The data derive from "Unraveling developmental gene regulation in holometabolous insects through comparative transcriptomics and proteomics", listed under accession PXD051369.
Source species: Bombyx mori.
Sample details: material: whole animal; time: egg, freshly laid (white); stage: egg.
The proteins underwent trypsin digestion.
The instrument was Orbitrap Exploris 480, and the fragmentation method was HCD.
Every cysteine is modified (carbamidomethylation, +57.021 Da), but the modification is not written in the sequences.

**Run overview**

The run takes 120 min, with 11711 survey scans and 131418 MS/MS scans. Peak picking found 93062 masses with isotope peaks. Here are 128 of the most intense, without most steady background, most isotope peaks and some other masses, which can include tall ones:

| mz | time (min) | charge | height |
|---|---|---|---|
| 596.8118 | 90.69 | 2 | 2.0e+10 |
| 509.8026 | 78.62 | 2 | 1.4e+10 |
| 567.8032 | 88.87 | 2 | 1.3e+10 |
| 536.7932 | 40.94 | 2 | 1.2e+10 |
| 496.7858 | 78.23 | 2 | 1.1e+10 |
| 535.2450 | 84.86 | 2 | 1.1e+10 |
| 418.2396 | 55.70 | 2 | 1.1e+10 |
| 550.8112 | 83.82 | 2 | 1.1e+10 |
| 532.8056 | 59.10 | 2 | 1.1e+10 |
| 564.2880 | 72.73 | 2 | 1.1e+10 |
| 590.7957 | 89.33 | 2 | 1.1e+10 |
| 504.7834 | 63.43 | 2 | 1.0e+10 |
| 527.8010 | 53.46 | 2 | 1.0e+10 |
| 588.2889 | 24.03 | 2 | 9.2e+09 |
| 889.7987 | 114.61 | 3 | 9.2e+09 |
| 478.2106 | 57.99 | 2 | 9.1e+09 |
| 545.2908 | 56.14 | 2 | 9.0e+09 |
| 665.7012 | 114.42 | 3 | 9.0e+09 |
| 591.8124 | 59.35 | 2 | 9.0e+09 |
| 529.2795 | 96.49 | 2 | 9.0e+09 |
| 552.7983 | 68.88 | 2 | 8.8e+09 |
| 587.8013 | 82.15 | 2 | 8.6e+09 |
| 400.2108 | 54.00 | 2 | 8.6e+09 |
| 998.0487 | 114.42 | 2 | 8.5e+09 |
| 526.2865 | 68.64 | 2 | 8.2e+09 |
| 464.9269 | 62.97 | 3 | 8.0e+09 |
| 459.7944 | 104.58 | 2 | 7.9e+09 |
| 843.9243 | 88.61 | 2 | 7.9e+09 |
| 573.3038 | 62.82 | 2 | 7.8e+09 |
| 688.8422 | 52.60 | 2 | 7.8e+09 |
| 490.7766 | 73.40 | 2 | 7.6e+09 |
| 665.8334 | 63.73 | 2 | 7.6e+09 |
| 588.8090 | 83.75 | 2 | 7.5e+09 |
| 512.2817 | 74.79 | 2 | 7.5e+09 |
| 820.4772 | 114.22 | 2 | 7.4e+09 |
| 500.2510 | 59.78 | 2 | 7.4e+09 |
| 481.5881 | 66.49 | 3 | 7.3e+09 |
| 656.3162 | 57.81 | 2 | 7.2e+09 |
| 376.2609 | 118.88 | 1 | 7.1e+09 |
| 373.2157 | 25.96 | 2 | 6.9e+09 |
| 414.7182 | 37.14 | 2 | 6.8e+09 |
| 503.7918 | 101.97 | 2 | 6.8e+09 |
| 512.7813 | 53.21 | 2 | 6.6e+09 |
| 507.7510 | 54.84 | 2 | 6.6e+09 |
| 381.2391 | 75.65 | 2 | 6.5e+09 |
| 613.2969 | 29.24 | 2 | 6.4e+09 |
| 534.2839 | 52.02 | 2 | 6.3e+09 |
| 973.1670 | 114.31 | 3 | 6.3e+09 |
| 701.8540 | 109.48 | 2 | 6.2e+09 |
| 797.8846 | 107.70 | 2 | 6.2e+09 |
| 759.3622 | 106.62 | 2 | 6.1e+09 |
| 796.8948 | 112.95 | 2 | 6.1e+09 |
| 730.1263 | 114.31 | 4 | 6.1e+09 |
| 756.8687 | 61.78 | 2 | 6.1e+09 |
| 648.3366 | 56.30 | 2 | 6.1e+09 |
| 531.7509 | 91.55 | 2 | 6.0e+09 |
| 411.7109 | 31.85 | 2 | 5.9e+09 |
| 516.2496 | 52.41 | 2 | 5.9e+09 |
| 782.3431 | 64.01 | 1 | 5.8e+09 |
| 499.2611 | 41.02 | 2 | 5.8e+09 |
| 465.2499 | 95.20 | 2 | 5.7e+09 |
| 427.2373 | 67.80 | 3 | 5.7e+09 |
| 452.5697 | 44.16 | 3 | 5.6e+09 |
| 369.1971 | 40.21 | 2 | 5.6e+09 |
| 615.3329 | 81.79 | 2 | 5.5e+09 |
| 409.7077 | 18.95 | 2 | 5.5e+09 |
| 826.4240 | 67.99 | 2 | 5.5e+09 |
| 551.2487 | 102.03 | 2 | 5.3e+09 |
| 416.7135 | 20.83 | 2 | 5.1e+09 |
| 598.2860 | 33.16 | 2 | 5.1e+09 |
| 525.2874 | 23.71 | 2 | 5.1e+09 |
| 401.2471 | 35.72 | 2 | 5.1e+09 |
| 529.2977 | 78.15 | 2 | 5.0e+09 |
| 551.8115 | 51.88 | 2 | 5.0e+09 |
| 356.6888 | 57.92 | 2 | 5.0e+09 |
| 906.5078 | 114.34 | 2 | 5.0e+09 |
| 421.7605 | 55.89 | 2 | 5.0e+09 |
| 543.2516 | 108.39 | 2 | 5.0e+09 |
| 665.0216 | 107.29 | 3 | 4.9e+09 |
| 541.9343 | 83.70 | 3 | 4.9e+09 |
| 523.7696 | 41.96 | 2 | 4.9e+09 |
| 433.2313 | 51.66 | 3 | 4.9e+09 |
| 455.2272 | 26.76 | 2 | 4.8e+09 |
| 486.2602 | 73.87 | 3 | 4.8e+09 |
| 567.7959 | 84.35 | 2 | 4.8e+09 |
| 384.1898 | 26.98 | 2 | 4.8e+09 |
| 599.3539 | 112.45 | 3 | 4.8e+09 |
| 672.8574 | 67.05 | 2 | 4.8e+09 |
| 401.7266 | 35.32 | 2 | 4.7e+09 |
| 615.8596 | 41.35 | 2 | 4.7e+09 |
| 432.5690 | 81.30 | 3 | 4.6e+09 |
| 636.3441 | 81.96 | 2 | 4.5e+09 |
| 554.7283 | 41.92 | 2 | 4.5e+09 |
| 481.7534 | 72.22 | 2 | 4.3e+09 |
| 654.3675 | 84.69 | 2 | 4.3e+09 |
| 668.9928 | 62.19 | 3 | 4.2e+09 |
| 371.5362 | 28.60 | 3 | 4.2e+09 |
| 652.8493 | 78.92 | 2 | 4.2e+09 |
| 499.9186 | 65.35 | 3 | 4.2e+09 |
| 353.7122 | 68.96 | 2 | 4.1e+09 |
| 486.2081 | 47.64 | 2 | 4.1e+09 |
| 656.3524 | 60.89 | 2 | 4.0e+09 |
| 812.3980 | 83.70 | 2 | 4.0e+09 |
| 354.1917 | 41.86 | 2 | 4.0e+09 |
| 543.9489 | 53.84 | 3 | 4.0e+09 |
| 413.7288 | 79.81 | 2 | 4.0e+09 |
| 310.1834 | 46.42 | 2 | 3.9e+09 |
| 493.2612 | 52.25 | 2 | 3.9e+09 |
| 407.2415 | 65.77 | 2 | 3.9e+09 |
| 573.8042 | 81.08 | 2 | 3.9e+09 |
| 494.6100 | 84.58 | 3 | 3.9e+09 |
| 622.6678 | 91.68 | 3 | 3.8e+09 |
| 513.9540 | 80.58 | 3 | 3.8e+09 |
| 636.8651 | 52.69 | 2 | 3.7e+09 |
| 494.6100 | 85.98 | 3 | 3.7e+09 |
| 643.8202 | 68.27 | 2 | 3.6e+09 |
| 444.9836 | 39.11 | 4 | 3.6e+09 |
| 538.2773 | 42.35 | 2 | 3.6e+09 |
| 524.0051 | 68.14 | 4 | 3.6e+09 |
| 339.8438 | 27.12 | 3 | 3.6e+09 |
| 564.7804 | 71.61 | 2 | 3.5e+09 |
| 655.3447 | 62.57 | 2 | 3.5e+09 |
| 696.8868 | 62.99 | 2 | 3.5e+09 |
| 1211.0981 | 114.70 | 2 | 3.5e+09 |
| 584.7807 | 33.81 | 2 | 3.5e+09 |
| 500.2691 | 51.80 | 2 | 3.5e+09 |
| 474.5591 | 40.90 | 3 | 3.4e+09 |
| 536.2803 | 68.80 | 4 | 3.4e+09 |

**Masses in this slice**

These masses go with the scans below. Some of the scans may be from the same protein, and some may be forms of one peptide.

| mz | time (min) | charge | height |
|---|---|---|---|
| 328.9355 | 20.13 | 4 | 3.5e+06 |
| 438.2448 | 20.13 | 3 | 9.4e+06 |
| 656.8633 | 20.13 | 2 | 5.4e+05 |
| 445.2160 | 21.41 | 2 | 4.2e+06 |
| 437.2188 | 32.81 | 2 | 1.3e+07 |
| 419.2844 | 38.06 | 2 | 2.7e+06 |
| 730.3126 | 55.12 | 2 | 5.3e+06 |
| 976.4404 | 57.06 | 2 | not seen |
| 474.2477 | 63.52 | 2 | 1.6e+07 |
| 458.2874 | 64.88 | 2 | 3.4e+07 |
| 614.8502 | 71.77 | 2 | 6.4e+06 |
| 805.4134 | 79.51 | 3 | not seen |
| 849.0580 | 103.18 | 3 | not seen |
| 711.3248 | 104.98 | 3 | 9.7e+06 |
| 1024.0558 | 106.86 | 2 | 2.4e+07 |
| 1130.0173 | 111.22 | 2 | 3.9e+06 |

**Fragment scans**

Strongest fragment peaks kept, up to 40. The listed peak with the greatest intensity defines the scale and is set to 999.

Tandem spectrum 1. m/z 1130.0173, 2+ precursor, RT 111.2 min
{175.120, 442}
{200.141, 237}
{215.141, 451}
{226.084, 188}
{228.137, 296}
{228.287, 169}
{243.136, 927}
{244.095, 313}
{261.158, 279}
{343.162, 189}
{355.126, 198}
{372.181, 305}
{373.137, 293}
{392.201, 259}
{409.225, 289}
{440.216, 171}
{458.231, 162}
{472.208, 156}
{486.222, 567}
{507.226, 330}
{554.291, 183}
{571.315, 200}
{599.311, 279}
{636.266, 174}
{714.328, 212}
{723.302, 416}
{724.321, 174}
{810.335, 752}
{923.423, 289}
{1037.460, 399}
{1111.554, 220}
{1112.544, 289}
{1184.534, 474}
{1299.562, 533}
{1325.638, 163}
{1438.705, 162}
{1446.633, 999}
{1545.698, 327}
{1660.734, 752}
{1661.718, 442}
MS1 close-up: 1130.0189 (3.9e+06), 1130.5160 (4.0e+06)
Top hit: IEENIDVFDFNLSSEDMNK
How sure: 99%
Marked peaks: [(1446.63, "y12"), (243.14, "b2"), (1660.73, "y14"), (810.34, "y7"), (486.22, "b4"), (1299.56, "y11"), (1184.53, "y10"), (215.14, "a2"), (723.30, "y6"), (1037.46, "y9"), (507.23, "y4"), (1545.70, "y13"), (244.10, "EN internal"), (372.18, "b3"), (228.14, "NI internal"), (373.14, "EEN internal"), (923.42, "y8"), (261.16, "y2"), (599.31, "b5"), (392.20, "y3"), (200.14, "NI-CO internal"), (571.32, "a5"), (355.13, "EEN-H2O internal"), (343.16, "NID internal"), (226.08, "EN-H2O internal"), (636.27, "y5"), (458.23, "a4"), (472.21, "ENID internal")]

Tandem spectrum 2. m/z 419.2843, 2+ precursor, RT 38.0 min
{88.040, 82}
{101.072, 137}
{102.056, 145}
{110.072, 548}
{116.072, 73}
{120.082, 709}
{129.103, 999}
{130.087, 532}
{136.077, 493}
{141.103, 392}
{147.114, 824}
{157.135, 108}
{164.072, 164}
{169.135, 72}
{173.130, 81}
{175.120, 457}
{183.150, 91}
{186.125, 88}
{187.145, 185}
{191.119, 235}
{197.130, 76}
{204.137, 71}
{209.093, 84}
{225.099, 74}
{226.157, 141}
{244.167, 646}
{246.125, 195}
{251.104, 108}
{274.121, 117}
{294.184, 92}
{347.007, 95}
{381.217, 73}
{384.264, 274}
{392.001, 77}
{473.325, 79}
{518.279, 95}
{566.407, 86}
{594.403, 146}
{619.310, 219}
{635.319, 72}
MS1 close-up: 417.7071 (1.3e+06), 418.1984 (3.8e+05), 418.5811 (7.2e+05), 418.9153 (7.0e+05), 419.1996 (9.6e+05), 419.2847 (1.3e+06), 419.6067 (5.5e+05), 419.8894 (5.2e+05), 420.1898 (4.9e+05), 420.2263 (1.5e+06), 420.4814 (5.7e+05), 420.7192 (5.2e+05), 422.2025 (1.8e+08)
Top hit: KGVVPIPK
How sure: 95%
Marked peaks: [(129.10, "y1-H2O"), (147.11, "y1"), (244.17, "y2"), (130.09, "y1-NH3"), (384.26, "b4"), (594.40, "b6"), (226.16, "y2-H2O"), (186.13, "b2"), (566.41, "a6")]

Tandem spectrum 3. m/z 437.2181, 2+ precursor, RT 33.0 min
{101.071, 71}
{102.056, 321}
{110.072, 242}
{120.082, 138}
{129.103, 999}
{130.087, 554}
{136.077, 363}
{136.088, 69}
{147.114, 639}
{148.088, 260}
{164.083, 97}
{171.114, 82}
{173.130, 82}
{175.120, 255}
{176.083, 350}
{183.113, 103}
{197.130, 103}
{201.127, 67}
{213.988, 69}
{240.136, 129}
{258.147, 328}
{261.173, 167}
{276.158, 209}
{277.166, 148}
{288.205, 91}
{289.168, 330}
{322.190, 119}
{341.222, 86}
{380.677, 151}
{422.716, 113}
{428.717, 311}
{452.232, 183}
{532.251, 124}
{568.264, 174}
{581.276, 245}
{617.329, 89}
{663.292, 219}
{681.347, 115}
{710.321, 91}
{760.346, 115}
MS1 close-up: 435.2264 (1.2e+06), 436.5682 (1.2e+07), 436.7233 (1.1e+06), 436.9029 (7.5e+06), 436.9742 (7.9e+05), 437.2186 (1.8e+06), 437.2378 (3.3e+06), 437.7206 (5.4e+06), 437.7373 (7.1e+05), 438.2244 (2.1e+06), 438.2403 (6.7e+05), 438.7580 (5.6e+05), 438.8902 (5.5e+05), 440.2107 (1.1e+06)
Top hit: LPMDNQR
How sure: 90%
Marked peaks: [(175.12, "y1"), (663.29, "y5"), (380.68, "y6^2+"), (532.25, "y4"), (760.35, "y6"), (101.07, "Q immonium")]

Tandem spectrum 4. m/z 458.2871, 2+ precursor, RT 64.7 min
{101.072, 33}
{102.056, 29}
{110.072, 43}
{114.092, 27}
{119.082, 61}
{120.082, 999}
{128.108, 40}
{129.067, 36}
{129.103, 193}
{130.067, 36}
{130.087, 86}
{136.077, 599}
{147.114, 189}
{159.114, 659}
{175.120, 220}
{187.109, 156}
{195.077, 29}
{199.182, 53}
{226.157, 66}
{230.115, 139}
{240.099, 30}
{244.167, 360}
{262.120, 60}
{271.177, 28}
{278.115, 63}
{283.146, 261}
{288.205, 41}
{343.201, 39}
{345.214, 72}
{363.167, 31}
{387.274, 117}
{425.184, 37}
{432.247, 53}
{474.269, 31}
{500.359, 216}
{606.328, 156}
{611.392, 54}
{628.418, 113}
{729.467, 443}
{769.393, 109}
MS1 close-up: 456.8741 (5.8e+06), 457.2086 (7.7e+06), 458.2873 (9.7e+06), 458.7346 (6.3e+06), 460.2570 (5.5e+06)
Top hit: SVTQIVLR
How sure: 99%
Marked peaks: [(159.11, "a2"), (729.47, "y6"), (175.12, "y1"), (500.36, "y4"), (187.11, "b2"), (387.27, "y3"), (628.42, "y5"), (611.39, "y5-NH3"), (288.21, "y2"), (343.20, "TQI internal"), (101.07, "Q immonium"), (271.18, "y2-NH3")]
Probable second peptide in the scan: FYNFTPK [z=2] - y1 147.11, y2 244.17, y3 345.21, b3 425.18, y5 606.33, y6 769.39

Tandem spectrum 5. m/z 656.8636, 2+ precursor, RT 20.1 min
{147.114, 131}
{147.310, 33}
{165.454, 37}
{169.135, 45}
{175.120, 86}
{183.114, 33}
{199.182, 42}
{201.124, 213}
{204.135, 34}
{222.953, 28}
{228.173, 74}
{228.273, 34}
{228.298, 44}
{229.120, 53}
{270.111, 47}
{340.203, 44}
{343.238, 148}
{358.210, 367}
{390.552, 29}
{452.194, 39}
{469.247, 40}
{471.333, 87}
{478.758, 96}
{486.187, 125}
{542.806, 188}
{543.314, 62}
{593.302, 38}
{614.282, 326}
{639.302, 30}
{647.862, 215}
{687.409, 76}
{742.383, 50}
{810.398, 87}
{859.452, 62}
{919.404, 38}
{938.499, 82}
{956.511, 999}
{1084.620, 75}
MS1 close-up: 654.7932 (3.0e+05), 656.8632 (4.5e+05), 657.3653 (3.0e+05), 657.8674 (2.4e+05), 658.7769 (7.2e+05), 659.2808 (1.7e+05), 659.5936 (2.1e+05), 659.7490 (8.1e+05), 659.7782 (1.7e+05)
Top hit: EVKPGDSEKPVK
How sure: 99%
Marked peaks: [(956.51, "y9"), (614.28, "PGDSEK internal"), (647.86, "p-H2O^2+"), (201.12, "a2"), (542.81, "y10^2+"), (343.24, "y3"), (147.11, "y1"), (486.19, "PGDSE internal"), (478.76, "y9^2+"), (471.33, "y4"), (938.50, "y9-H2O"), (687.41, "y6"), (1084.62, "y10"), (228.17, "y2-H2O"), (859.45, "y8"), (229.12, "b2"), (270.11, "PGD internal")]

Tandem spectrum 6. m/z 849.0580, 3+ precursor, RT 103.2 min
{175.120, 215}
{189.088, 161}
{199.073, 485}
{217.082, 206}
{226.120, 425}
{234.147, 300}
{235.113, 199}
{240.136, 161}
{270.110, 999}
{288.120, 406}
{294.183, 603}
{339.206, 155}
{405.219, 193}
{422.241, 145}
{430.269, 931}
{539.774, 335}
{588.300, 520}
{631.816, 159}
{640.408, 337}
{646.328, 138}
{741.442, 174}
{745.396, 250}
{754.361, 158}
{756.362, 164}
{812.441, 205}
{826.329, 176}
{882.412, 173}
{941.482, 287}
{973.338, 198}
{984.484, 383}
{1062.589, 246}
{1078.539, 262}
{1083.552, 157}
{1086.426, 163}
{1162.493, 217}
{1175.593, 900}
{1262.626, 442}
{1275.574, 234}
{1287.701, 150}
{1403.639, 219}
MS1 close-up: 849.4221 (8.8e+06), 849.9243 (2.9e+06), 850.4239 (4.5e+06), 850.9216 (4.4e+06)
Top hit: NRIEENIDVFDFNLSSEDM[+15.9949]NK
How sure: 60%
Also possible: other, probability 40%
Marked peaks: [(984.48, "b8"), (826.33, "y7"), (756.36, "b6"), (1083.55, "b9")]

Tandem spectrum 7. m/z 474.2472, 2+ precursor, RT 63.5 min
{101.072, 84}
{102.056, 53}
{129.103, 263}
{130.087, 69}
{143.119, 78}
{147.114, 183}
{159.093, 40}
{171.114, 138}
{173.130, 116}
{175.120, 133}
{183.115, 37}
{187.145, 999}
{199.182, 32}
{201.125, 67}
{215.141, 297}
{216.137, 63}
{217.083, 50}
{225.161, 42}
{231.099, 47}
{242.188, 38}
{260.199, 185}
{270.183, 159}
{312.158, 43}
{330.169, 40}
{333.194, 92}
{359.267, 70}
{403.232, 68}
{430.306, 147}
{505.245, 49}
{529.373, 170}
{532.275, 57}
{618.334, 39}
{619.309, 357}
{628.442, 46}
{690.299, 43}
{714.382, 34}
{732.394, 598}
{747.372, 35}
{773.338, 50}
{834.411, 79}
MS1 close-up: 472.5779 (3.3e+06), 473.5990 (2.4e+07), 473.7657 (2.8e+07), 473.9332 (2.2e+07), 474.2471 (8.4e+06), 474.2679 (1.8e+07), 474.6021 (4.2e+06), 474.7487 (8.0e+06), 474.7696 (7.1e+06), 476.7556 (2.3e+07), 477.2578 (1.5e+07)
Top hit: LSEIGN[+0.9840]WK
How sure: 95%
Marked peaks: [(129.10, "y1-H2O"), (147.11, "y1"), (173.13, "a2"), (333.19, "y2"), (834.41, "y7"), (130.09, "y1-NH3"), (201.13, "b2"), (102.06, "E immonium"), (505.25, "y4"), (312.16, "b3-H2O"), (330.17, "b3"), (159.09, "W immonium"), (618.33, "y5"), (183.12, "b2-H2O"), (747.37, "y6")]

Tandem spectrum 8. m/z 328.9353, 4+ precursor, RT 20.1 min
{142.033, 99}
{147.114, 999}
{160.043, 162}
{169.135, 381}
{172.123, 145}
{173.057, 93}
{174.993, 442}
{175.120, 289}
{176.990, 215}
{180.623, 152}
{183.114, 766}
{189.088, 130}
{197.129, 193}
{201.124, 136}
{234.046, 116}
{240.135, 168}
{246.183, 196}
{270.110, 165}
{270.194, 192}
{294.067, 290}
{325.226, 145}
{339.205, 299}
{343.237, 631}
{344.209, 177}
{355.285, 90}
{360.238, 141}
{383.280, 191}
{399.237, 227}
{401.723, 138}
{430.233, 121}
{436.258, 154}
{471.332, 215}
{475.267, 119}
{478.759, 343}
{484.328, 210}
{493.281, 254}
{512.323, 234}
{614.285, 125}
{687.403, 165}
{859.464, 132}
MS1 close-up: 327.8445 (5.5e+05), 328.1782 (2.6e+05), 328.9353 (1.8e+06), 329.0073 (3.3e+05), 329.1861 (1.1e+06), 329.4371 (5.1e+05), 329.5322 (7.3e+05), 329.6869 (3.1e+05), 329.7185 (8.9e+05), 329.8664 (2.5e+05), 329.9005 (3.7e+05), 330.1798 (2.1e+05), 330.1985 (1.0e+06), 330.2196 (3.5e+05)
The same neutral mass as scan 5, in a different charge state and at about the same time. The peaks in common include that scan's y1, y3, y4, y6, y8 and y9^2+.
Top hit: EVKPGDSEKPVK
How sure: 99%
Marked peaks: [(147.11, "y1"), (343.24, "y3"), (169.14, "PV-CO internal"), (478.76, "y9^2+"), (339.21, "b3-H2O"), (493.28, "b5-H2O"), (471.33, "y4"), (246.18, "y2"), (197.13, "PV internal"), (344.21, "y6^2+"), (270.11, "PGD internal"), (687.40, "y6"), (436.26, "b4-H2O"), (325.23, "y3-H2O"), (172.12, "y3^2+"), (401.72, "y7^2+"), (201.12, "a2"), (859.46, "y8"), (614.29, "PGDSEK internal"), (430.23, "y8^2+"), (173.06, "GD internal")]

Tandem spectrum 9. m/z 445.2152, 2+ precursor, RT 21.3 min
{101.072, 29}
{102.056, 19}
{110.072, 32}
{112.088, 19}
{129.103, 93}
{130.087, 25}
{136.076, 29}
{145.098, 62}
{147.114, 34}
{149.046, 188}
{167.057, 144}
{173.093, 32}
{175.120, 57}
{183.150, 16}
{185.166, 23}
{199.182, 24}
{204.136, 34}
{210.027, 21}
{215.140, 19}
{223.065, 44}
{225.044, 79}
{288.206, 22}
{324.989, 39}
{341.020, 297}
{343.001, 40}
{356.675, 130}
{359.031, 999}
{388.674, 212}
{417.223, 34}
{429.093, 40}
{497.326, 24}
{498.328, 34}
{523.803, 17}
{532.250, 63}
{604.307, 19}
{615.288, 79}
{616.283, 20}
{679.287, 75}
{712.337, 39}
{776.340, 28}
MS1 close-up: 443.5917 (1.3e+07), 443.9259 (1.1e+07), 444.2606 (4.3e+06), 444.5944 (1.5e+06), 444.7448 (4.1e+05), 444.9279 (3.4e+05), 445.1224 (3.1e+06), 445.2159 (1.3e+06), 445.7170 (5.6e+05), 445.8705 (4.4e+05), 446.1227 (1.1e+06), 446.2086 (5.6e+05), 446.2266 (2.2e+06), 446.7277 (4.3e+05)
Compared with scan 3, the neutral mass is about 15.99 Da heavier. Recurring here: scan 3's y1 and y4. Moved by the same mass, divided by the ion's charge: scan 3's y5 to 679.29, y6 to 776.34, y6^2+ to 388.67.
Top hit: LPM[+15.9949]DNQR
How sure: 90%
Marked peaks: [(388.67, "y6^2+"), (356.68, "y6-CH4SO^2+"), (615.29, "y5-CH4SO"), (679.29, "y5"), (532.25, "y4"), (175.12, "y1"), (712.34, "y6-CH4SO"), (417.22, "y3"), (101.07, "Q immonium"), (776.34, "y6"), (112.09, "R-NH3 immonium"), (183.15, "a2")]

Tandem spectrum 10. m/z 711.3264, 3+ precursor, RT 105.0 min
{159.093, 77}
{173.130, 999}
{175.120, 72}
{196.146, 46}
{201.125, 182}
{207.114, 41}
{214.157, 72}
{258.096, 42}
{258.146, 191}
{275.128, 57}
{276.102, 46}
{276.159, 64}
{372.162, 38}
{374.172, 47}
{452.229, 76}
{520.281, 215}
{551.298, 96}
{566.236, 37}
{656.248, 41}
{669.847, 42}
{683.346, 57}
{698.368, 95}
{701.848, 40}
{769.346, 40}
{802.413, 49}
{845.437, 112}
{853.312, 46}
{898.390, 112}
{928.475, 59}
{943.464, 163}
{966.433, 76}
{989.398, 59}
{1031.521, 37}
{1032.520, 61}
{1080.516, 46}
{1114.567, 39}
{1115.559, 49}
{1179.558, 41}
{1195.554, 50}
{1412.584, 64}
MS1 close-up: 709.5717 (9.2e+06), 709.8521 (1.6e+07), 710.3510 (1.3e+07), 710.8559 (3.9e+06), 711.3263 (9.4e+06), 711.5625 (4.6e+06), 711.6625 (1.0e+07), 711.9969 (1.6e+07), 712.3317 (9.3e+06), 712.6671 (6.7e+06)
Top hit: TVGMSFWQDHPYYPFEK
How sure: 99%
Marked peaks: [(173.13, "a2"), (520.28, "y4"), (258.15, "b3"), (201.13, "b2"), (943.46, "y7"), (159.09, "W immonium"), (966.43, "y15^2+"), (276.16, "y2"), (683.35, "y5"), (1195.55, "y9"), (374.17, "PFE internal"), (1080.52, "y8"), (276.10, "GMS internal")]

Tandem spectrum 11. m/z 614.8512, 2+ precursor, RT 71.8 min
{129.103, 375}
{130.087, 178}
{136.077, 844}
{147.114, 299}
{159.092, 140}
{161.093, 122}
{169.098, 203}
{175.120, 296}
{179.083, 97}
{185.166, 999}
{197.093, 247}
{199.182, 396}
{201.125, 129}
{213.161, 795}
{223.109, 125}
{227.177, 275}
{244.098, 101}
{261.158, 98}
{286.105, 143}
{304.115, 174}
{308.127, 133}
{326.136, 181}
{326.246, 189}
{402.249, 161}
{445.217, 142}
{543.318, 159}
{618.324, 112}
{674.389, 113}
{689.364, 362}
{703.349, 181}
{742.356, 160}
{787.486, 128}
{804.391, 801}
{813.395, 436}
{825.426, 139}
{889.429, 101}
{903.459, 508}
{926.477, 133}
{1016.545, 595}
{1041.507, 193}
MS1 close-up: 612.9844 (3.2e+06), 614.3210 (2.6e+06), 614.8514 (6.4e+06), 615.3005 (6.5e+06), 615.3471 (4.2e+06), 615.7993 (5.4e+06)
Top hit: VILVDATDVQR
How sure: 99%
Marked peaks: [(185.17, "a2"), (804.39, "y7"), (213.16, "b2"), (1016.55, "y9"), (903.46, "y8"), (199.18, "IL-CO internal"), (689.36, "y6"), (175.12, "y1"), (227.18, "IL internal"), (326.25, "b3"), (402.25, "y3"), (618.32, "y5")]
Probable second peptide in the scan: TSDIAQEFYR [z=2] - b3 304.12, y5 742.36, y6 813.40, y7 926.48, y8 1041.51

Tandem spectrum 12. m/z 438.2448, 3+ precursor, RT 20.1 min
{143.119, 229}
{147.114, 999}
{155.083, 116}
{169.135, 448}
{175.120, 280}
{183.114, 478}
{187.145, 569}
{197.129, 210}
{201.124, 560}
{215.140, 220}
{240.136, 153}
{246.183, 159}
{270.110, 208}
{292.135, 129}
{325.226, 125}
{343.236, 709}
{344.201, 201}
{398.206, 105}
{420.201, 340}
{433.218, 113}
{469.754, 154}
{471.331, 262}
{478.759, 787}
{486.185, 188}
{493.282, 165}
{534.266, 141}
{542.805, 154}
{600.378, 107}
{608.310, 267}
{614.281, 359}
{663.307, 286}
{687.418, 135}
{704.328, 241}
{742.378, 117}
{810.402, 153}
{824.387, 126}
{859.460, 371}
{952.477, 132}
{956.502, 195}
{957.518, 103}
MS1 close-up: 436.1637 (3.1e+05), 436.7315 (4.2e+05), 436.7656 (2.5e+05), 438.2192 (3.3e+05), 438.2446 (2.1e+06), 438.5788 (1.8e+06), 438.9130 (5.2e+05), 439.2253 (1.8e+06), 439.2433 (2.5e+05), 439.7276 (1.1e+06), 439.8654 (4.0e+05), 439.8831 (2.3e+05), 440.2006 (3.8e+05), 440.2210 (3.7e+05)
The same neutral mass as scan 5, at another charge and at about the same time. Recurring here: scan 5's y1, y3, y4, y6, y8, y9, y9^2+ and y10^2+.
Top hit: EVKPGDSEKPVK
How sure: 99%
Marked peaks: [(147.11, "y1"), (478.76, "y9^2+"), (343.24, "y3"), (201.12, "a2"), (169.14, "PV-CO internal"), (859.46, "y8"), (614.28, "PGDSEK internal"), (608.31, "b6-H2O"), (471.33, "y4"), (197.13, "PV internal"), (270.11, "PGD internal"), (344.20, "y6^2+"), (956.50, "y9"), (486.19, "PGDSE internal"), (493.28, "b5-H2O"), (246.18, "y2"), (542.81, "y10^2+"), (469.75, "y9-H2O^2+"), (534.27, "b10^2+"), (687.42, "y6"), (952.48, "b9-H2O"), (824.39, "b8-H2O"), (325.23, "y3-H2O"), (155.08, "PG internal"), (600.38, "y5"), (398.21, "KPGD internal")]

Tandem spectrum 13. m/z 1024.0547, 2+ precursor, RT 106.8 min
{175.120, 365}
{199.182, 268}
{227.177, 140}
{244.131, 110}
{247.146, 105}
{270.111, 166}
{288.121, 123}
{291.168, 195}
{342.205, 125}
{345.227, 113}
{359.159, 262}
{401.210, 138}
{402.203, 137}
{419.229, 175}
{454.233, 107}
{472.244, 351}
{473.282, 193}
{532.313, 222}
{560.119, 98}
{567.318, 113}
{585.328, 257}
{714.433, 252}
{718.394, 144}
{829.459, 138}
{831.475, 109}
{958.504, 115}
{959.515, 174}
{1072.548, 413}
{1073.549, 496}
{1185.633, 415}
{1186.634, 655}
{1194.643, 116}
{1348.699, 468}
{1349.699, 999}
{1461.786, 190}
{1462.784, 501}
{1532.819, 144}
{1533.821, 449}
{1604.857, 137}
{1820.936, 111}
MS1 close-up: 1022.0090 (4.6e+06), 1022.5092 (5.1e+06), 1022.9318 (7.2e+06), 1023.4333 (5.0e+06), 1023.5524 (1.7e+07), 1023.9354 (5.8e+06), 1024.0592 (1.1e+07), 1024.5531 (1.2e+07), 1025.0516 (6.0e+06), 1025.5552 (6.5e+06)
Top hit: LIDTAALYLNEDQIGAAVR as its M+1 isotope
How sure: 99%
Marked peaks: [(1349.70, "y12 isotope"), (1186.63, "y11 isotope"), (1462.78, "y13 isotope"), (1073.55, "y10 isotope"), (1348.70, "y12"), (1533.82, "y14 isotope"), (1185.63, "y11"), (1072.55, "y10"), (175.12, "y1"), (199.18, "a2"), (359.16, "DTAA internal"), (585.33, "b6"), (714.43, "y7"), (473.28, "y5"), (1461.79, "y13"), (419.23, "AALY internal"), (959.52, "y9 isotope"), (270.11, "DTA-H2O internal"), (1532.82, "y14"), (227.18, "b2"), (829.46, "y8"), (342.21, "b3"), (288.12, "DTA internal"), (958.50, "y9"), (345.23, "y3"), (567.32, "b6-H2O"), (244.13, "TAA internal")]

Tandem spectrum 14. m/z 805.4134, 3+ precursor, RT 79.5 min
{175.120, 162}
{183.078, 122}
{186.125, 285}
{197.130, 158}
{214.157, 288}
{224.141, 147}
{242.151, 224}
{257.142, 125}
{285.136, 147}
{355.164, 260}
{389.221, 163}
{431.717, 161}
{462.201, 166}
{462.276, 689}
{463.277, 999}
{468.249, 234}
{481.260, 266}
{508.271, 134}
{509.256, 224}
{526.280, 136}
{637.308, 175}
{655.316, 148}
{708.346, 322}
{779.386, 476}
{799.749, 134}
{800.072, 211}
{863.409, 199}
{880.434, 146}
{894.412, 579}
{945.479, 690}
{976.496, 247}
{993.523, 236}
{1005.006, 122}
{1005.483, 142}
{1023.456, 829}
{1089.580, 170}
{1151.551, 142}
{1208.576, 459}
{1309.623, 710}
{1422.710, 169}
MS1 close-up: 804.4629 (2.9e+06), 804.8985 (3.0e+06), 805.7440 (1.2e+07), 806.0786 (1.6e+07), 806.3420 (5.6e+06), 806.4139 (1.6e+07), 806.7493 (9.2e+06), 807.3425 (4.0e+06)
Top hit: no reliable match
A peptide near this m/z would explain some peaks: QLFHPEQLITGKEDAANNYAR [z=3] - y1 175.12, b2 242.15, b3 389.22, b4 526.28, y5 637.31, y6 708.35, b7 880.43, y8 894.41, y10 1151.55

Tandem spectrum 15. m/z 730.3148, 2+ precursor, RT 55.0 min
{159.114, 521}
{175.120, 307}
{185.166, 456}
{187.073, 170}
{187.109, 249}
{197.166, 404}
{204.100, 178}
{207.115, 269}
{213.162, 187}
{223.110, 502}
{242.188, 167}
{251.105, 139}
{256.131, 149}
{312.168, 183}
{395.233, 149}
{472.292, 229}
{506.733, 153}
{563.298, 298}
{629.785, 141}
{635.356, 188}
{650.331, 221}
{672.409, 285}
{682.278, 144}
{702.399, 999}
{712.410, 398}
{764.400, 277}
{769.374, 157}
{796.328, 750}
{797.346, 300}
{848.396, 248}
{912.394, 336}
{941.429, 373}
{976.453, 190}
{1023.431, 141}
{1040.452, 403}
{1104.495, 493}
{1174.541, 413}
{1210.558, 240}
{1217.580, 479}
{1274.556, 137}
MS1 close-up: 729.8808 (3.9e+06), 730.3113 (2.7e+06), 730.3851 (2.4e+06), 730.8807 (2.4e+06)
Top hit: SDQVHDNPFESAN
How sure: 90%
Marked peaks: [(796.33, "b7"), (1040.45, "b9"), (204.10, "y2"), (187.07, "y2-NH3"), (682.28, "b6"), (1023.43, "b9-NH3")]

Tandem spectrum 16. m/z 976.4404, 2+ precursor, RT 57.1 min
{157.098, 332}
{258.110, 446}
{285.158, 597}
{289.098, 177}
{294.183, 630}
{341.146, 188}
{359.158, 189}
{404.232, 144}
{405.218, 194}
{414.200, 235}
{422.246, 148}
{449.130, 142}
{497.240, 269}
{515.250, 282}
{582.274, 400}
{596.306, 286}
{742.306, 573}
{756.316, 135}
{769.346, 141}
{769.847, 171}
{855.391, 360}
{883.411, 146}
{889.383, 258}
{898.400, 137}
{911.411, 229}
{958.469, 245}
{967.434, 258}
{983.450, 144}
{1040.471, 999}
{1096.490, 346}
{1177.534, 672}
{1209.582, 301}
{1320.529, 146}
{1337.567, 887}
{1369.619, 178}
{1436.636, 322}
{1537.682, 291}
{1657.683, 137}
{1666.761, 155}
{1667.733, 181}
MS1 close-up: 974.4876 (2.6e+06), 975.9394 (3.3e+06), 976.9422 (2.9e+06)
Top hit: no confident match

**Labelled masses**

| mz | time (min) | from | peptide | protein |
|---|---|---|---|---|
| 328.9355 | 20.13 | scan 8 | EVKPGDSEKPVK | NADP-dependent oxidoreductase domain-containing protein (A0A8R2M1B2) |
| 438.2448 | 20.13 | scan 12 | EVKPGDSEKPVK | NADP-dependent oxidoreductase domain-containing protein (A0A8R2M1B2) |
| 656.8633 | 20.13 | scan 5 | EVKPGDSEKPVK | NADP-dependent oxidoreductase domain-containing protein (A0A8R2M1B2) |
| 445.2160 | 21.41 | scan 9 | LPM[+15.9949]DNQR | NADP-dependent oxidoreductase domain-containing protein (A0A8R2M1B2) |
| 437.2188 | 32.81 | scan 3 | LPMDNQR | NADP-dependent oxidoreductase domain-containing protein (A0A8R2M1B2) |
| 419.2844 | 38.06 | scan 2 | KGVVPIPK | NADP-dependent oxidoreductase domain-containing protein (A0A8R2M1B2) |
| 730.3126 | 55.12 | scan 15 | SDQVHDNPFESAN | NADP-dependent oxidoreductase domain-containing protein (A0A8R2M1B2) |
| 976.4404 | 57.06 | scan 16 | unassigned | - |
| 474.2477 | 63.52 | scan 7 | LSEIGN[+0.9840]WK | Glucose-methanol-choline oxidoreductase N-terminal domain-containing protein (A0A8R2R6N7) |
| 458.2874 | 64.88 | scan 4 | SVTQIVLR | NADP-dependent oxidoreductase domain-containing protein (A0A8R2M1B2) |
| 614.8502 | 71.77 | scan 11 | VILVDATDVQR | Tudor domain-containing protein 1 (A0A8R2HQV4) |
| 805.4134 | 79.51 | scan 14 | unassigned | - |
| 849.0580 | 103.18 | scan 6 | NRIEENIDVFDFNLSSEDM[+15.9949]NK (uncertain) | NADP-dependent oxidoreductase domain-containing protein (A0A8R2M1B2), if the peptide is right |
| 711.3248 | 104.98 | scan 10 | TVGMSFWQDHPYYPFEK | NADP-dependent oxidoreductase domain-containing protein (A0A8R2M1B2) |
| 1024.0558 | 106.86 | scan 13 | LIDTAALYLNEDQIGAAVR as its M+1 isotope | NADP-dependent oxidoreductase domain-containing protein (A0A8R2M1B2) |
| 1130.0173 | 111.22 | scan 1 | IEENIDVFDFNLSSEDMNK | NADP-dependent oxidoreductase domain-containing protein (A0A8R2M1B2) |

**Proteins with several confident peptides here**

- Scans 1, 2, 3, 4, 5, 8, 9, 10, 12, 13 and 15: 8 peptides of NADP-dependent oxidoreductase domain-containing protein (A0A8R2M1B2). These scans cover residues 54-65, 74-92, 107-113, 255-262, 267-274, 281-299 and 309-338 of its 338 residues. Scan 6 may belong here too.